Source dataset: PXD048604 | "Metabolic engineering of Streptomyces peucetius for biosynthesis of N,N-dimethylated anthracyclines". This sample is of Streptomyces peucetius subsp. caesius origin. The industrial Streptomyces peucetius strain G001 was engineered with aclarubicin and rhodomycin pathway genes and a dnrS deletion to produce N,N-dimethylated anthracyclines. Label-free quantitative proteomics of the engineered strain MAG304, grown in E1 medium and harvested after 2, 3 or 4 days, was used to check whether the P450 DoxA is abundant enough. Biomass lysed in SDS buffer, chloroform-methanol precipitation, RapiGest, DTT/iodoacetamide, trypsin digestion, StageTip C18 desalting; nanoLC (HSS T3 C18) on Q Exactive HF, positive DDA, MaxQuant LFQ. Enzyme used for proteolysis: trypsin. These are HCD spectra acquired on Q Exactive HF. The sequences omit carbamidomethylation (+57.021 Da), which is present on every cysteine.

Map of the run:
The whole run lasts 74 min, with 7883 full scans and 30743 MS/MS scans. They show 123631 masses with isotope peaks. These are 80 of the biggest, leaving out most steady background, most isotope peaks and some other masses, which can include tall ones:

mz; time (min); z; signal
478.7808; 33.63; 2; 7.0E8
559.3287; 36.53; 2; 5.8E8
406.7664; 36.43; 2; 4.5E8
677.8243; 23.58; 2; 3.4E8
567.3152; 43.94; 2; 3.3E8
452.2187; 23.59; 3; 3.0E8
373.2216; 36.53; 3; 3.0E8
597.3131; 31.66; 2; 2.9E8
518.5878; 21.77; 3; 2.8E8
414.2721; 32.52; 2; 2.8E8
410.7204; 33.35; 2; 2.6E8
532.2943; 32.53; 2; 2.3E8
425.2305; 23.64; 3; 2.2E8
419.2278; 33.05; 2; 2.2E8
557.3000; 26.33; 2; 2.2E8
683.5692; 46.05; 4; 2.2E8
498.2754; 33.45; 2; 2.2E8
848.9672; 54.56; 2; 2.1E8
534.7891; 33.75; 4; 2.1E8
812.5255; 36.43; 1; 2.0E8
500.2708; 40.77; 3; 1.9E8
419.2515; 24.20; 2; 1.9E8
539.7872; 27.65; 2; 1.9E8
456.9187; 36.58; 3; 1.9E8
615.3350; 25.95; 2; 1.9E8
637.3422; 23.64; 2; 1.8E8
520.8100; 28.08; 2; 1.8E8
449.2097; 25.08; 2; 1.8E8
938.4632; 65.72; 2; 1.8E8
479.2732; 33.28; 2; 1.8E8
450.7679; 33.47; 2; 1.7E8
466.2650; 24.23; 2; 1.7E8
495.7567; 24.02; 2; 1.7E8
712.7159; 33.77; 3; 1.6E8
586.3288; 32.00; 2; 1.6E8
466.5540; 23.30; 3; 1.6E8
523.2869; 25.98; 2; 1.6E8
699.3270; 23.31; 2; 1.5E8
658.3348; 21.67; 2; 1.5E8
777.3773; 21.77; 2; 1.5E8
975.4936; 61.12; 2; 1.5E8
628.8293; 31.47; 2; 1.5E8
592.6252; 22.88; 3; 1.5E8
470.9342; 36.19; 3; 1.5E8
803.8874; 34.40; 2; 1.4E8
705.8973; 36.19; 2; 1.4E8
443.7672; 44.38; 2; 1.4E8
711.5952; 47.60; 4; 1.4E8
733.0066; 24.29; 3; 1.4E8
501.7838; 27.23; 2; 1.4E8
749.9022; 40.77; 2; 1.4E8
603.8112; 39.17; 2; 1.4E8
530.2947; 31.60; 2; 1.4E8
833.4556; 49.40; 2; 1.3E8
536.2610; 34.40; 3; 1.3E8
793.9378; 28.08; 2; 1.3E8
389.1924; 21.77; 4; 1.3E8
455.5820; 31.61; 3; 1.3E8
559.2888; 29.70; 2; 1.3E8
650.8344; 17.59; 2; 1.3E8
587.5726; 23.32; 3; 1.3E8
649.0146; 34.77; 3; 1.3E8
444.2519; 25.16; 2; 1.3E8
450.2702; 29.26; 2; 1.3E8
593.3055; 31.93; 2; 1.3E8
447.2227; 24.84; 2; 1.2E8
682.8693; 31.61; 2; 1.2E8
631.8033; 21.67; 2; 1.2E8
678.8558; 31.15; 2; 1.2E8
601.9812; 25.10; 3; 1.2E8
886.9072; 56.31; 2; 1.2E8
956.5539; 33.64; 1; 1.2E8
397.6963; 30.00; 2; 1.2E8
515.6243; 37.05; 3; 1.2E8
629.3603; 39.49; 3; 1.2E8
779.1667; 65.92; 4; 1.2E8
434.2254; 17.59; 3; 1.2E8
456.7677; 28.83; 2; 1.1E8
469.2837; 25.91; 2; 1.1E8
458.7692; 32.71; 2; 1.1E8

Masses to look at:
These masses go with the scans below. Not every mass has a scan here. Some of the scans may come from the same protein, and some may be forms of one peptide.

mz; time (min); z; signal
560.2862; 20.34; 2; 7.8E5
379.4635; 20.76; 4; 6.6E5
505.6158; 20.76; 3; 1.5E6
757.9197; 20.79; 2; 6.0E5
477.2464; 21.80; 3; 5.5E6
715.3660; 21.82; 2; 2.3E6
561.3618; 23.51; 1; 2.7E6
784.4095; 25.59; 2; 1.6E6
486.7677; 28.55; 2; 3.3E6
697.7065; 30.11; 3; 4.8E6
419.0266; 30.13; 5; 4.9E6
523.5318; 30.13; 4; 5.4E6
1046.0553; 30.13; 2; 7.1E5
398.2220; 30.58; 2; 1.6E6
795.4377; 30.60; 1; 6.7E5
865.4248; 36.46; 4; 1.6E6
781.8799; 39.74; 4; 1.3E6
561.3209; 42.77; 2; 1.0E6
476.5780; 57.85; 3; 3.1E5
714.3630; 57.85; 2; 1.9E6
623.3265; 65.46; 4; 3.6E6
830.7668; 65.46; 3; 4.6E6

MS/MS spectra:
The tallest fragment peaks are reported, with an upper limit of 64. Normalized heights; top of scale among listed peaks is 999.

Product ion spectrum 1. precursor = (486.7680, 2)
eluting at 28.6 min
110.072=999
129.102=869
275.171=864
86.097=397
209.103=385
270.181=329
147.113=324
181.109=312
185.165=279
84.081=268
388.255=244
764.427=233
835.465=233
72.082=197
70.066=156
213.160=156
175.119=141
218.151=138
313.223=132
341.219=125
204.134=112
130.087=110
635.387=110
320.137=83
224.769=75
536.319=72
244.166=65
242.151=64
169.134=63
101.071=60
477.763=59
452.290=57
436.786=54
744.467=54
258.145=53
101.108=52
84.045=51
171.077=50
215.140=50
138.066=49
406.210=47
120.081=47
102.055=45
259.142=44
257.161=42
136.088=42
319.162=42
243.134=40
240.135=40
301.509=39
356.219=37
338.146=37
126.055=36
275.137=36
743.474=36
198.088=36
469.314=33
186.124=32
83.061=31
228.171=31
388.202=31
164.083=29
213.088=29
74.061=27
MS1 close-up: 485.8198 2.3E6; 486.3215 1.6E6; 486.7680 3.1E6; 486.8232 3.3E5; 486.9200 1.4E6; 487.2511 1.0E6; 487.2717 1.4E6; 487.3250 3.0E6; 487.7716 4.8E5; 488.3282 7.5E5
Ions assigned:
V immonium 72.082
T immonium 74.061
E-H2O immonium 84.045
L/I immonium 86.097
E immonium 102.055
H immonium 110.072
F immonium 120.081
y1 175.119
a2 181.109
b2 209.103
y2-NH3 259.142
b3-H2O 320.137
b3 338.146
y3-NH3 406.210
parent-H2O 2+ 477.763
y4 536.319
y5 635.387
y6 764.427
y7 835.465
First choice: HAEVIFTR
Certainty: almost certain
Not ruled out: none

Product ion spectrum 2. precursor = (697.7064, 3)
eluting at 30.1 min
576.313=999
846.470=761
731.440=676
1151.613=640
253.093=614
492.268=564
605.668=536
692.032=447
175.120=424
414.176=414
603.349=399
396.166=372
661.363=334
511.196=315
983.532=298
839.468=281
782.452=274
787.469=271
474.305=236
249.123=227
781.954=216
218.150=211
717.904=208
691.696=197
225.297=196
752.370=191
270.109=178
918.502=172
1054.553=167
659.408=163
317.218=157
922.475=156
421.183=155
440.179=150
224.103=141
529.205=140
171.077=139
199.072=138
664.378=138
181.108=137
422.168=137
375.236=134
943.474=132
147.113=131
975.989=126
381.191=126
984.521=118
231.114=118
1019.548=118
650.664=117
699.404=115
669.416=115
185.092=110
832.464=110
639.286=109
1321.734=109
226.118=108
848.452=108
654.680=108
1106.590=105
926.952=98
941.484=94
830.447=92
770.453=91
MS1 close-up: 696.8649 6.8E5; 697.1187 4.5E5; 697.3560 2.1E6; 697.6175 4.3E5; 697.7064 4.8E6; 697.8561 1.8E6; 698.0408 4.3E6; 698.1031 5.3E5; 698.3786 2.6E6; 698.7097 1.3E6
Ions assigned:
y1 175.120
a2 249.123
HD internal 253.093
y3 375.236
HDK internal 381.191
b3-H2O 396.166
b3 414.176
PAHD internal 421.183
y4 474.305
y8 2+ 492.268
b4-H2O 511.196
b4 529.205
y10 2+ 576.313
y5 603.349
y16 3+ 605.668
b5-H2O 639.286
y12 2+ 661.363
parent-H2O 3+ 691.696
parent-NH3 3+ 692.032
y13 2+ 717.904
y6 731.440
b6-H2O 752.370
y14 2+ 781.954
y14 2+ isotope 782.452
y15 2+ 839.468
y7 846.470
b8-H2O 922.475
y8 983.532
y9 1054.553
y10 1151.613
y12 1321.734
First choice: EFHDKLGLPAHDKEVTVR
Certainty: almost certain
Not ruled out: none
Likely interfering peptide: ESASTMQTQLVAK (2+), giving y1 147.113, y2 218.150, y3 317.218, y6 659.408, y7 787.469, y8 918.502, y10 1106.590

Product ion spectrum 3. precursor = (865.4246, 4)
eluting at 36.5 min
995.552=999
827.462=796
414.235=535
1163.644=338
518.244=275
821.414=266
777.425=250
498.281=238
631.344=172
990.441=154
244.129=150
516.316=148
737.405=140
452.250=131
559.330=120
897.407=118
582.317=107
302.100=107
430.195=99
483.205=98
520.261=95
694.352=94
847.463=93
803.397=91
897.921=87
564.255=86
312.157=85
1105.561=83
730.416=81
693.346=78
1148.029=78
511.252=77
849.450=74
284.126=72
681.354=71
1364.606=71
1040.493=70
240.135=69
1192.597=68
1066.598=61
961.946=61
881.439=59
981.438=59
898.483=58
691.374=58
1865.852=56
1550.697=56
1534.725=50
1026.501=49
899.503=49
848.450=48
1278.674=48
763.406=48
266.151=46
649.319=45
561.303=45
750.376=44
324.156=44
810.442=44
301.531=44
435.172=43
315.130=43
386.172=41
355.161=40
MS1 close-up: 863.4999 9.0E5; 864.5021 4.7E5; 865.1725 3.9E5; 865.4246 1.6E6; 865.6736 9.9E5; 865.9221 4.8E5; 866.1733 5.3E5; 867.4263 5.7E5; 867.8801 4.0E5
Ions assigned:
APA internal 240.135
DK internal 244.129
PAP internal 266.151
DPA internal 284.126
b3 302.100
PVD internal 312.157
DAQ internal 315.130
PPE internal 324.156
y8 2+ 414.235
b4 430.195
KPPE internal 452.250
y10 2+ 498.281
PVDAQ internal 511.252
y5 516.316
y12 2+ 582.317
y6 631.344
y14-H2O 2+ 681.354
y7 730.416
y8-NH3 810.442
y8 827.462
b8 881.439
b17 2+ 897.407
y9 898.483
b18 2+ 961.946
b29 3+ 981.438
b19 2+ 990.441
y10 995.552
y11 1066.598
b22 2+ 1148.029
y12 1163.644
b11 1192.597
y13 1278.674
b27 2+ 1364.606
b14 1534.725
First choice: DADKPPEKPVDNDISGDEGVTDPAPAPVDAQAVK selected as M+1
Certainty: almost certain
Not ruled out: none

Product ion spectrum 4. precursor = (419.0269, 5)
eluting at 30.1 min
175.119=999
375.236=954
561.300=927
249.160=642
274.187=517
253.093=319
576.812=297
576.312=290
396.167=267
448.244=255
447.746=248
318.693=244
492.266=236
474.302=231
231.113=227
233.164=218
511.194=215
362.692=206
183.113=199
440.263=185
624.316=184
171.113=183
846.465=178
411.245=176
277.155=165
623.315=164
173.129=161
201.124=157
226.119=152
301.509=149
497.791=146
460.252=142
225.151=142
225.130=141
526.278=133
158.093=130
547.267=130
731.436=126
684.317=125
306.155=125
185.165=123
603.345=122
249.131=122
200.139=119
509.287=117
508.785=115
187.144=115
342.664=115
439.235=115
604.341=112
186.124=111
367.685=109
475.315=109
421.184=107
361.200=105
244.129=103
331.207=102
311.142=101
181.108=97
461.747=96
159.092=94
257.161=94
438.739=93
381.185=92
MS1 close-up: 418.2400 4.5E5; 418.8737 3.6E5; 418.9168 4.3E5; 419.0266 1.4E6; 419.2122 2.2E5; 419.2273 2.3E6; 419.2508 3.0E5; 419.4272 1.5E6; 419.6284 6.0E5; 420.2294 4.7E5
Same neutral mass as scan 2, at another charge and at about the same time. Recurring here: that scan's y1, y3, y4, y5, y6, y7, y8 2+ and y10 2+.
Ions assigned:
y1-NH3 158.093
y1 175.119
y2-NH3 257.161
y2 274.187
PAH internal 306.155
y3 375.236
HDK internal 381.185
b3-H2O 396.167
PAHD internal 421.184
b8-H2O 2+ 461.747
y4 474.302
y8 2+ 492.266
b4-H2O 511.194
y10 2+ 576.312
y10 2+ isotope 576.812
y5 603.345
b11 2+ 623.315
y6 731.436
y7 846.465
First choice: EFHDKLGLPAHDKEVTVR
Certainty: almost certain
Not ruled out: none

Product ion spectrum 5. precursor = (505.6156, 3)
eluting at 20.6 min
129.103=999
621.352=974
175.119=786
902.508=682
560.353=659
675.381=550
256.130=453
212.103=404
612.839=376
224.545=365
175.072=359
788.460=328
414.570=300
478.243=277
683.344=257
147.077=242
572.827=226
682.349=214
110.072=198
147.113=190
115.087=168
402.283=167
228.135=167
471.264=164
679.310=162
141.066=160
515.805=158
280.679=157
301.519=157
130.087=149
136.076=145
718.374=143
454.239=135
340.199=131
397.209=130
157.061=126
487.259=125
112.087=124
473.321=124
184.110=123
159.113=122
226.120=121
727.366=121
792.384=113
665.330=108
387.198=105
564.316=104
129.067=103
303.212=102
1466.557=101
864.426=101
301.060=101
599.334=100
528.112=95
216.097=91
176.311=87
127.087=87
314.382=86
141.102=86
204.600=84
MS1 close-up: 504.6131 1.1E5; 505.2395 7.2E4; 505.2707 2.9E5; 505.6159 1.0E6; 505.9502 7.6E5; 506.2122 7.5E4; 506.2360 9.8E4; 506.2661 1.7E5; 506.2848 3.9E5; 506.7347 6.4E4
Ions assigned:
R-NH3 immonium 112.087
a2 147.077
b2-H2O 157.061
b2 175.072
y1 175.119
PN-CO internal 184.110
PN internal 212.103
NI internal 228.135
b3-H2O 256.130
y5 2+ 280.679
y2 303.212
PNK internal 340.199
y3 402.283
y11 3+ 414.570
PNKN internal 454.239
y4 473.321
b9 2+ 478.243
y9 2+ 515.805
y5 560.353
y10-NH3 2+ 564.316
y10 2+ 572.827
y11-NH3 2+ 612.839
y11 2+ 621.352
y6 675.381
PNKNID internal 682.349
b7 727.366
y7 788.460
y8 902.508
First choice: SSVPNKNIDSAVKR
Certainty: almost certain
Not ruled out: none

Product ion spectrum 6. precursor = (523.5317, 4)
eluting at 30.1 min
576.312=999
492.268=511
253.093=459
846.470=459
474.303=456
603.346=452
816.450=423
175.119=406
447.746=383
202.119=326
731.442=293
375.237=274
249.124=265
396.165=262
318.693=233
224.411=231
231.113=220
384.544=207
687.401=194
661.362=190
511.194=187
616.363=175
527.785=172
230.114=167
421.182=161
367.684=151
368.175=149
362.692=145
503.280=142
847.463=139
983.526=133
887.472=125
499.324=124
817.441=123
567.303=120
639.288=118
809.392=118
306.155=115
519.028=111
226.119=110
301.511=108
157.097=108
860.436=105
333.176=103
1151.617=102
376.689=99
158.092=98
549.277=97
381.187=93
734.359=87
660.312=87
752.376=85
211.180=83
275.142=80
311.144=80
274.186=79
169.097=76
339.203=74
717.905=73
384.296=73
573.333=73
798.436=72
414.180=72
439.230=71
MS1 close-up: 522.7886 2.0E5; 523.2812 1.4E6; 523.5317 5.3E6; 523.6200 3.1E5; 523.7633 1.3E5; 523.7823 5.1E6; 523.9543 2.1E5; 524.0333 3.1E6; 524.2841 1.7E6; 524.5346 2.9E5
The same neutral mass as scan 2, in a different charge state and at about the same time. The peaks in common include scan 2's y6, y7, y8, y8 2+, y10, y10 2+, y12 2+ and y13 2+.
Ions assigned:
y1-NH3 158.092
PA internal 169.097
y1 175.119
a2 249.124
HD internal 253.093
y2 274.186
PAH internal 306.155
GLPA internal 339.203
y3 375.237
b6-H2O 2+ 376.689
HDK internal 381.187
y10 3+ 384.544
b3-H2O 396.165
b3 414.180
PAHD internal 421.182
y4 474.303
y8 2+ 492.268
b4-H2O 511.194
parent-H2O 4+ 519.028
y9 2+ 527.785
PAHDK internal 549.277
y10-H2O 2+ 567.303
y10 2+ 576.312
y5 603.346
b5-H2O 639.288
y12 2+ 661.362
y13 2+ 717.905
y6 731.442
b6-H2O 752.376
b14 2+ 809.392
y7 846.470
y8 983.526
y10 1151.617
First choice: EFHDKLGLPAHDKEVTVR
Certainty: almost certain
Not ruled out: none

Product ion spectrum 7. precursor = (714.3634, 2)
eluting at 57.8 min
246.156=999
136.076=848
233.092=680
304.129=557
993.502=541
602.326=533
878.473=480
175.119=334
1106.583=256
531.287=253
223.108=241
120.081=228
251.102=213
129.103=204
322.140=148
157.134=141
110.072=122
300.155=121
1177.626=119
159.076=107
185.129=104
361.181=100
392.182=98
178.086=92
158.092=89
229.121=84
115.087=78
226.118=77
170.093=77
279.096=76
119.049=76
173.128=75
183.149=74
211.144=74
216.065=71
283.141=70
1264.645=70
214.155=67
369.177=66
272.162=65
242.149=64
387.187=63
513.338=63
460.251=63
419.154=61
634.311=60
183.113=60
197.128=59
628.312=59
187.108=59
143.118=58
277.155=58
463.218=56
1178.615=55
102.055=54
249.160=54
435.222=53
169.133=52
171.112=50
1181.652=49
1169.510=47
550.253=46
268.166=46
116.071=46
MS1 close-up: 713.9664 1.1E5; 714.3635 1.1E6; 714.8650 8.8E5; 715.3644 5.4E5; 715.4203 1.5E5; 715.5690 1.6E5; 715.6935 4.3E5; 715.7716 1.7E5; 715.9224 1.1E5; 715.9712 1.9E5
Ions assigned:
Y immonium 136.076
AV-CO internal 143.118
AL-CO internal 157.134
y1-NH3 158.092
SA internal 159.076
AV internal 171.112
y1 175.119
AL internal 185.129
a2 223.108
b2-H2O 233.092
AAV internal 242.149
y2 246.156
YL-CO internal 249.160
b2 251.102
SAL internal 272.162
YL internal 277.155
DY internal 279.096
ALD internal 300.155
b3-H2O 304.129
b3 322.140
y3 361.181
SALD internal 387.187
LDY internal 392.182
b4 435.222
y4 460.251
ALDY internal 463.218
y5 531.287
b5 550.253
y6 602.326
y8 878.473
y9 993.502
y10 1106.583
y11 1177.626
y12 1264.645
First choice: YSALDYLAAVDAR
Certainty: almost certain
Not ruled out: none

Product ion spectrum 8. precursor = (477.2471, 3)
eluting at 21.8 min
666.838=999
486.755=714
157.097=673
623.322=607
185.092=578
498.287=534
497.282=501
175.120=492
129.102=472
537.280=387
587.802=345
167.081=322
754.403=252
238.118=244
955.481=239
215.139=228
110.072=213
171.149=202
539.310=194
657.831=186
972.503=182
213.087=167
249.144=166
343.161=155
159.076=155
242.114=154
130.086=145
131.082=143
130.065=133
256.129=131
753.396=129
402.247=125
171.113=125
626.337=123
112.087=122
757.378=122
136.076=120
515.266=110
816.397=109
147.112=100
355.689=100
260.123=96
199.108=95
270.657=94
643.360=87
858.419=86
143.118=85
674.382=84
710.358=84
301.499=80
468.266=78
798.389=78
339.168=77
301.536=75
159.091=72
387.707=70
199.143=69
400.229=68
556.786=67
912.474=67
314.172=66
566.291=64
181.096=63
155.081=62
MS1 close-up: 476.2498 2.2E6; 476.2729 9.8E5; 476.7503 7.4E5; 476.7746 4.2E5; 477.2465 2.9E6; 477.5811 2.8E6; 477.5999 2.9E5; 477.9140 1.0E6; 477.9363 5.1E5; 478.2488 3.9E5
Ions assigned:
R-NH3 immonium 112.087
SA-CO internal 131.082
GP internal 155.081
a2 157.097
SA internal 159.076
b2-H2O 167.081
TP-CO internal 171.113
y1 175.120
TP-H2O internal 181.096
b2 185.092
TP internal 199.108
b3-H2O 238.118
SAT-H2O internal 242.114
b3 256.129
SAT internal 260.123
b4-H2O 339.168
y7 2+ 387.707
y4-NH3 468.266
y9 2+ 486.755
y10 2+ 537.280
y5-NH3 539.310
y11 2+ 587.802
y12 2+ 623.322
y6-NH3 626.337
y6 643.360
y13-H2O 2+ 657.831
y13 2+ 666.838
y7-NH3 757.378
y8-NH3 858.419
y9-NH3 955.481
y9 972.503
First choice: PSATTPTMSAGPRR
Certainty: almost certain
Not ruled out: none

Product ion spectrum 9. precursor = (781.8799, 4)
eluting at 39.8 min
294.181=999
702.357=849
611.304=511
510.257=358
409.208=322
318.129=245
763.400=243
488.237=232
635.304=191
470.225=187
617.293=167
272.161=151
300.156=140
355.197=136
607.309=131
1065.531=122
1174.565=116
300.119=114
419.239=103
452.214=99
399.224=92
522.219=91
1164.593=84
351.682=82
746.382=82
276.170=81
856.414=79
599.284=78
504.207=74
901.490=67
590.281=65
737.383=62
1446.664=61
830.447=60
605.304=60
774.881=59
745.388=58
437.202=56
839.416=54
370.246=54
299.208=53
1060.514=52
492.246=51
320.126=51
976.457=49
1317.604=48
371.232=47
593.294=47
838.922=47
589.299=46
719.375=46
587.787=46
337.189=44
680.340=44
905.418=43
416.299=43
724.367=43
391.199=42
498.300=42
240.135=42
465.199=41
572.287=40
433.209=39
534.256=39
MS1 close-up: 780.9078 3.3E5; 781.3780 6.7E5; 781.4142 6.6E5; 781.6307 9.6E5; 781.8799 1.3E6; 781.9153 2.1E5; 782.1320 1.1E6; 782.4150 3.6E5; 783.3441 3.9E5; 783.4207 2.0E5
Ions assigned:
b3 299.208
DFG internal 320.126
y6 2+ 351.682
b4 370.246
y3 419.239
b5 498.300
y11 2+ 587.787
y5 605.304
y6 702.357
y14 2+ 724.367
y15 2+ 774.881
y7 830.447
y16 2+ 838.922
b9 856.414
y8 901.490
b11 1060.514
y11 1174.565
b14 1317.604
b15 1446.664
First choice: KAVAQGGEDFGDAAEKTAAMGTDAKPGEFPR selected as M+2
Certainty: almost certain
Not ruled out: none

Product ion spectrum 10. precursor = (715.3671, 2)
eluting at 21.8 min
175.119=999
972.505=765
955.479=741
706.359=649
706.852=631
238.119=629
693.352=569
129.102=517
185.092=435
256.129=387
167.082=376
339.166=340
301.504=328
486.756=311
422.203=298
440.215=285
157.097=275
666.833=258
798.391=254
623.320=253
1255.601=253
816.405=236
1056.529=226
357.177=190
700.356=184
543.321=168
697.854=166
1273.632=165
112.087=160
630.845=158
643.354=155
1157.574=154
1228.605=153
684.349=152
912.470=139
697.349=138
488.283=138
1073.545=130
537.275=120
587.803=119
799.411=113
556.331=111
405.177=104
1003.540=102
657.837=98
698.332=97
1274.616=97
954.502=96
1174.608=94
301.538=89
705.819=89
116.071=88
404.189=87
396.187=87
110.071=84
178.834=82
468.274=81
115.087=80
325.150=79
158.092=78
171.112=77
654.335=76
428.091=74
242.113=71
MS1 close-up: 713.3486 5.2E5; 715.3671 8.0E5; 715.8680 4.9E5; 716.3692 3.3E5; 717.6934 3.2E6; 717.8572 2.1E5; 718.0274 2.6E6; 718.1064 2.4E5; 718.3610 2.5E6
Same neutral mass as scan 8, in a different charge state and at about the same time. Recurring here: scan 8's y1, y6, y9, y9 2+, y10 2+, y11 2+, y12 2+ and y13 2+.
Ions assigned:
R-NH3 immonium 112.087
a2 157.097
y1-NH3 158.092
b2-H2O 167.082
y1 175.119
b2 185.092
b3-H2O 238.119
b3 256.129
b4-H2O 339.166
b4 357.177
b5-H2O 440.215
y4-NH3 468.274
y9 2+ 486.756
y10 2+ 537.275
y5 556.331
y11 2+ 587.803
y12 2+ 623.320
y6 643.354
y13-H2O 2+ 657.837
y13 2+ 666.833
parent-H2O 2+ 706.359
parent-NH3 2+ 706.852
y9-H2O 954.502
y9-NH3 955.479
y9 972.505
y10-NH3 1056.529
y10 1073.545
y11-NH3 1157.574
y11 1174.608
y12-NH3 1228.605
b13 1255.601
First choice: PSATTPTMSAGPRR
Certainty: almost certain
Not ruled out: none

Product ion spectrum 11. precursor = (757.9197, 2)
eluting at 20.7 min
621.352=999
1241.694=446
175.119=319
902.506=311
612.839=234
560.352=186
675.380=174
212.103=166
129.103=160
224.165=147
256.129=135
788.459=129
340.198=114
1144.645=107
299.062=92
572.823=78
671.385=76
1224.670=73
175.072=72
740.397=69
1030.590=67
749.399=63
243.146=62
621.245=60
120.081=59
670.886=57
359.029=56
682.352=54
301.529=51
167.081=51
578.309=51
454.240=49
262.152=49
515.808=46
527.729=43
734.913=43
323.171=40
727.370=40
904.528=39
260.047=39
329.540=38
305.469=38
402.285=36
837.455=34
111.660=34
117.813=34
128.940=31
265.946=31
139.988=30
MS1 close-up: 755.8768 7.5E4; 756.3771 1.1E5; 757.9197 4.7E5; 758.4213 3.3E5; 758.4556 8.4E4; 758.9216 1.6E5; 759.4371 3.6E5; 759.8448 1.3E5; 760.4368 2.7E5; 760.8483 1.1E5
Same neutral mass as scan 5, at another charge and at about the same time. Shared peaks include scan 5's y3, y5, y6, y7, y8, y9 2+, y10 2+ and y11 2+.
Ions assigned:
b2 175.072
y1 175.119
PN internal 212.103
NK internal 243.146
b3-H2O 256.129
PNK internal 340.198
y3 402.285
PNKN internal 454.240
y9 2+ 515.808
y5 560.352
y10 2+ 572.823
y11-NH3 2+ 612.839
y11 2+ 621.352
y12 2+ 670.886
y12 2+ isotope 671.385
y6 675.380
PNKNID internal 682.352
b7 727.370
parent-NH3 2+ 749.399
y7 788.459
y8 902.506
y9 1030.590
y10 1144.645
y11-NH3 1224.670
y11 1241.694
First choice: SSVPNKNIDSAVKR
Certainty: almost certain
Not ruled out: none

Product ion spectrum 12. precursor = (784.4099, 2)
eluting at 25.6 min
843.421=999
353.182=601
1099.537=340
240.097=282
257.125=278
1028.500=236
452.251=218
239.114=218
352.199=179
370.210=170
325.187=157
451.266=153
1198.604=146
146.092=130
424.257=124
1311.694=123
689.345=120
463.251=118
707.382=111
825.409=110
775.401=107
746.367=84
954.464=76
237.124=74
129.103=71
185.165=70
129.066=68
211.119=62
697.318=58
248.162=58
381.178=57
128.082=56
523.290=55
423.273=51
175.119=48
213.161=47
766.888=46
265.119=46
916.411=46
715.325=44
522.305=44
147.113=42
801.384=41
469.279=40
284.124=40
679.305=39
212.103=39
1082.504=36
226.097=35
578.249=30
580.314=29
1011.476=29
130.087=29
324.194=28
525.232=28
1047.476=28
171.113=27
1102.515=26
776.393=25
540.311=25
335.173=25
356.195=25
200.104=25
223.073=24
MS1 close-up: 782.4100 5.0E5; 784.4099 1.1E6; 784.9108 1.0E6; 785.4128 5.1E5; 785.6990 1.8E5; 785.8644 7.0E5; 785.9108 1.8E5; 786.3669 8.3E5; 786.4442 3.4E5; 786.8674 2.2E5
Ions assigned:
AG internal 129.066
y1-H2O 129.103
y1-NH3 130.087
y1 147.113
VA internal 171.113
LV-CO internal 185.165
LV internal 213.161
b2-H2O 239.114
b2-NH3 240.097
y2 248.162
b2 257.125
GPE internal 284.124
b3-H2O 352.199
b3-NH3 353.182
VAGQ internal 356.195
b3 370.210
PGPE internal 381.178
b4-H2O 451.266
b4-NH3 452.251
y5 463.251
b4 469.279
b5-H2O 522.305
b5-NH3 523.290
PGPEGS internal 525.232
b5 540.311
b6-NH3 580.314
y7 689.345
b7-H2O 707.382
y8 746.367
parent-H2O 2+ 775.401
y9-H2O 825.409
y9 843.421
y10-NH3 954.464
y11-NH3 1011.476
y11 1028.500
y12-NH3 1082.504
y12 1099.537
y13 1198.604
y14 1311.694
First choice: QQLVAGQPGPEGSATK
Certainty: almost certain
Not ruled out: none

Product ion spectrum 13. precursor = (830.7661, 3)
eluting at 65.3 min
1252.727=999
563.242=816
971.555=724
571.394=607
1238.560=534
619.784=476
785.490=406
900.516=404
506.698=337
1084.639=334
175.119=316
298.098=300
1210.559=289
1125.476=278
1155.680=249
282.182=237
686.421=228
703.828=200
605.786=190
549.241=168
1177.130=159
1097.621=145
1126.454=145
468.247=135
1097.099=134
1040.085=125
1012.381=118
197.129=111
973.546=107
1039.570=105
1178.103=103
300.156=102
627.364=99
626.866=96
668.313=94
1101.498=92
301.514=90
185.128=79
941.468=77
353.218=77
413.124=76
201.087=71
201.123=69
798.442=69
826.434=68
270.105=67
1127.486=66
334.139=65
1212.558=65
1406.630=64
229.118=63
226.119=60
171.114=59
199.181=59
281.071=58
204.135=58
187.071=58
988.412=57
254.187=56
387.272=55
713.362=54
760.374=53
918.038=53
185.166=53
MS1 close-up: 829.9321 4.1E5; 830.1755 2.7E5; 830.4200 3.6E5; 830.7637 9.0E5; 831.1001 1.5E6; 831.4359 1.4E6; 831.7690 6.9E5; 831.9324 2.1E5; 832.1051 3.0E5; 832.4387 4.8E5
Ions assigned:
y1 175.119
AI internal 185.128
AD internal 187.071
AE internal 201.087
a2 270.105
IPA internal 282.182
b2 298.098
IAD internal 300.156
PAIA internal 353.218
y3 387.272
b3 413.124
PAIAD internal 468.247
b9 2+ 506.698
b10 2+ 563.242
y5 571.394
b11 2+ 619.784
y12 2+ 626.866
y12 2+ isotope 627.364
b12 2+ 668.313
y6 686.421
b13 2+ 703.828
b14 2+ 760.374
y7 785.490
y8 900.516
y17 2+ 918.038
y9 971.555
y10 1084.639
y21 2+ 1097.099
b10 1125.476
y11 1155.680
a11 1210.559
b11 1238.560
y12 1252.727
First choice: HCN[+0.9840]GADRAELIPAIADVDAILVR
Certainty: highly likely
Not ruled out: none

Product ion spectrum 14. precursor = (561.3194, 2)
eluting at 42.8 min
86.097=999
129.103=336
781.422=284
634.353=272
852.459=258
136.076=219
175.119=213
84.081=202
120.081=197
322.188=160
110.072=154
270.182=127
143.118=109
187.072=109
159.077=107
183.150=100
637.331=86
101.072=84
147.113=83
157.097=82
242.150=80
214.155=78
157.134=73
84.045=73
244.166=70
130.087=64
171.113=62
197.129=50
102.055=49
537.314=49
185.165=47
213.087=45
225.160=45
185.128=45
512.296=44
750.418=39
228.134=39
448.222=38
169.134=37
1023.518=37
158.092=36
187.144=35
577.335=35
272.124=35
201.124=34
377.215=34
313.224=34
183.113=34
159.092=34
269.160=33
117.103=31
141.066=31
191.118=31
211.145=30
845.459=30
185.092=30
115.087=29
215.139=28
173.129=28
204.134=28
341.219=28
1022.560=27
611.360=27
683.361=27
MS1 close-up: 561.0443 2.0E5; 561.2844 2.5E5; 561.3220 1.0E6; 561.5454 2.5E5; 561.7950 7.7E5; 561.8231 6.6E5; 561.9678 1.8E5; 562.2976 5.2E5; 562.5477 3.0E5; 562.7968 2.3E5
Ions assigned:
L/I immonium 86.097
F immonium 120.081
a2 129.103
GT-H2O internal 141.066
GI-CO internal 143.118
b2 157.097
IA-CO internal 157.134
y1-NH3 158.092
GT internal 159.077
GI internal 171.113
TV-CO internal 173.129
y1 175.119
TV-H2O internal 183.113
IA internal 185.128
TV internal 201.124
GIA internal 242.150
b3 270.182
a4 313.224
b4 341.219
y3 377.215
y5 577.335
y6 634.353
y7 781.422
y8 852.459
y10 1022.560
First choice: VGIAFGTVTTR
Certainty: almost certain
Not ruled out: none

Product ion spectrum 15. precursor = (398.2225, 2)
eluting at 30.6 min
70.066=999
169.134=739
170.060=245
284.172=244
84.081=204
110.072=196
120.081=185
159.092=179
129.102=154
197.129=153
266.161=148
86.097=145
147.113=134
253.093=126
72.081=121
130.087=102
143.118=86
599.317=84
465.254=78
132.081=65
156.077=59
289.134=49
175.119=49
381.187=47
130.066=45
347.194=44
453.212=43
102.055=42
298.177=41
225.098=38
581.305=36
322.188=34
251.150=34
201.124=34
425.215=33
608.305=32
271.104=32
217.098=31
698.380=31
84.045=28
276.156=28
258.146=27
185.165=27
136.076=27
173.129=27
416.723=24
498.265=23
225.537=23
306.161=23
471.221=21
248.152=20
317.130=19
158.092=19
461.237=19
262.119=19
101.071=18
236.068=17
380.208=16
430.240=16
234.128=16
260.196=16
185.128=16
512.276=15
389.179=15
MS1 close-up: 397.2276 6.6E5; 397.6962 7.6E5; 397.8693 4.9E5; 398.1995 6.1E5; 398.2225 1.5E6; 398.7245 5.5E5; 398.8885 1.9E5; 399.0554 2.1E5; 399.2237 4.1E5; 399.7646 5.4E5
Ions assigned:
P immonium 70.066
V immonium 72.081
K-NH3 immonium 84.081
H immonium 110.072
y1-H2O 129.102
y1-NH3 130.087
y1 147.113
a2 169.134
VT-CO internal 173.129
b2 197.129
VT internal 201.124
DH-CO internal 225.098
DH internal 253.093
y2-H2O 266.161
y2 284.172
b3 298.177
y3-H2O 381.187
TVDH internal 453.212
y4 498.265
b5 512.276
y5-H2O 581.305
y5 599.317
y6 698.380
First choice: PVTVDHK
Certainty: highly likely
Not ruled out: none

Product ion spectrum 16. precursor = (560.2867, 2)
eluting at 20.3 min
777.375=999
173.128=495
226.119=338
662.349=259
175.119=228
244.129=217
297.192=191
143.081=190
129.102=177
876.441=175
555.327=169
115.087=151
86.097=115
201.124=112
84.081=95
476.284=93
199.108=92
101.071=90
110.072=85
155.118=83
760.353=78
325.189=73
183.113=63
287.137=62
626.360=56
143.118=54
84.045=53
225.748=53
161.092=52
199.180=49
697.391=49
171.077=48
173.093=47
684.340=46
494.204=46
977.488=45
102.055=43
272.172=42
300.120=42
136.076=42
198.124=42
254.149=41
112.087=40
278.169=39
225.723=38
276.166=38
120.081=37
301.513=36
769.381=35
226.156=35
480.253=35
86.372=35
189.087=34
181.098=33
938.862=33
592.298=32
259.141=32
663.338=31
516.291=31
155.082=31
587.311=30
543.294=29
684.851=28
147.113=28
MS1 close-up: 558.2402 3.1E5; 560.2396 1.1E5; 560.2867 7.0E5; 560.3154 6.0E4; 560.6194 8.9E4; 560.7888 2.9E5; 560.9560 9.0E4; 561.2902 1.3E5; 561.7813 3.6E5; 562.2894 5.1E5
Ions assigned:
E-H2O immonium 84.045
E immonium 102.055
R-NH3 immonium 112.087
a2 115.087
b2 143.081
AT-H2O internal 155.082
AT internal 173.093
TV-CO internal 173.128
y1 175.119
TV-H2O internal 183.113
TV internal 201.124
b3-H2O 226.119
b3 244.129
y2-NH3 259.141
y2 276.166
b4-H2O 325.189
y4 476.284
y5-H2O 587.311
y6 662.349
y7-NH3 760.353
y7 777.375
y8 876.441
y9 977.488
First choice: AATVDGETVTR
Certainty: almost certain
Not ruled out: none

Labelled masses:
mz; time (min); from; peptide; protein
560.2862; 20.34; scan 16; AATVDGETVTR; Cation diffusion facilitator family transporter (A0ABY6I619)
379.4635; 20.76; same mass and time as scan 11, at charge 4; SSVPNKNIDSAVKR; -
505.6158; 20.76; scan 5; SSVPNKNIDSAVKR; -
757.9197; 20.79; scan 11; SSVPNKNIDSAVKR; -
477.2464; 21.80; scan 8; PSATTPTMSAGPRR; -
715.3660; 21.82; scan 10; PSATTPTMSAGPRR; -
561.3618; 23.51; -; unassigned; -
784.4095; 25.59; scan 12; QQLVAGQPGPEGSATK; -
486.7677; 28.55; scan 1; HAEVIFTR; -
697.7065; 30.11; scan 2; EFHDKLGLPAHDKEVTVR; -
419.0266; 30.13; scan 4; EFHDKLGLPAHDKEVTVR; -
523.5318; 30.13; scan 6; EFHDKLGLPAHDKEVTVR; -
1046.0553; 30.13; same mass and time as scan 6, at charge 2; EFHDKLGLPAHDKEVTVR; -
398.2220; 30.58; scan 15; PVTVDHK; -
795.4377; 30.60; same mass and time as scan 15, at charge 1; PVTVDHK; -
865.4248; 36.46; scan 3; DADKPPEKPVDNDISGDEGVTDPAPAPVDAQAVK selected as M+1; -
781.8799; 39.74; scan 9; KAVAQGGEDFGDAAEKTAAMGTDAKPGEFPR selected as M+2; -
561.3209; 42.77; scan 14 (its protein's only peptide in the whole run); VGIAFGTVTTR; Adenylate/guanylate cyclase domain-containing protein (A0ABY6IKC7) (rests on one peptide)
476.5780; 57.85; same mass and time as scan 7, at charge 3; YSALDYLAAVDAR; -
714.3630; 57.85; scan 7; YSALDYLAAVDAR; -
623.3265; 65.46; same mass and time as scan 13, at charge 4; HCN[+0.9840]GADRAELIPAIADVDAILVR; -
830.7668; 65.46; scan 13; HCN[+0.9840]GADRAELIPAIADVDAILVR; -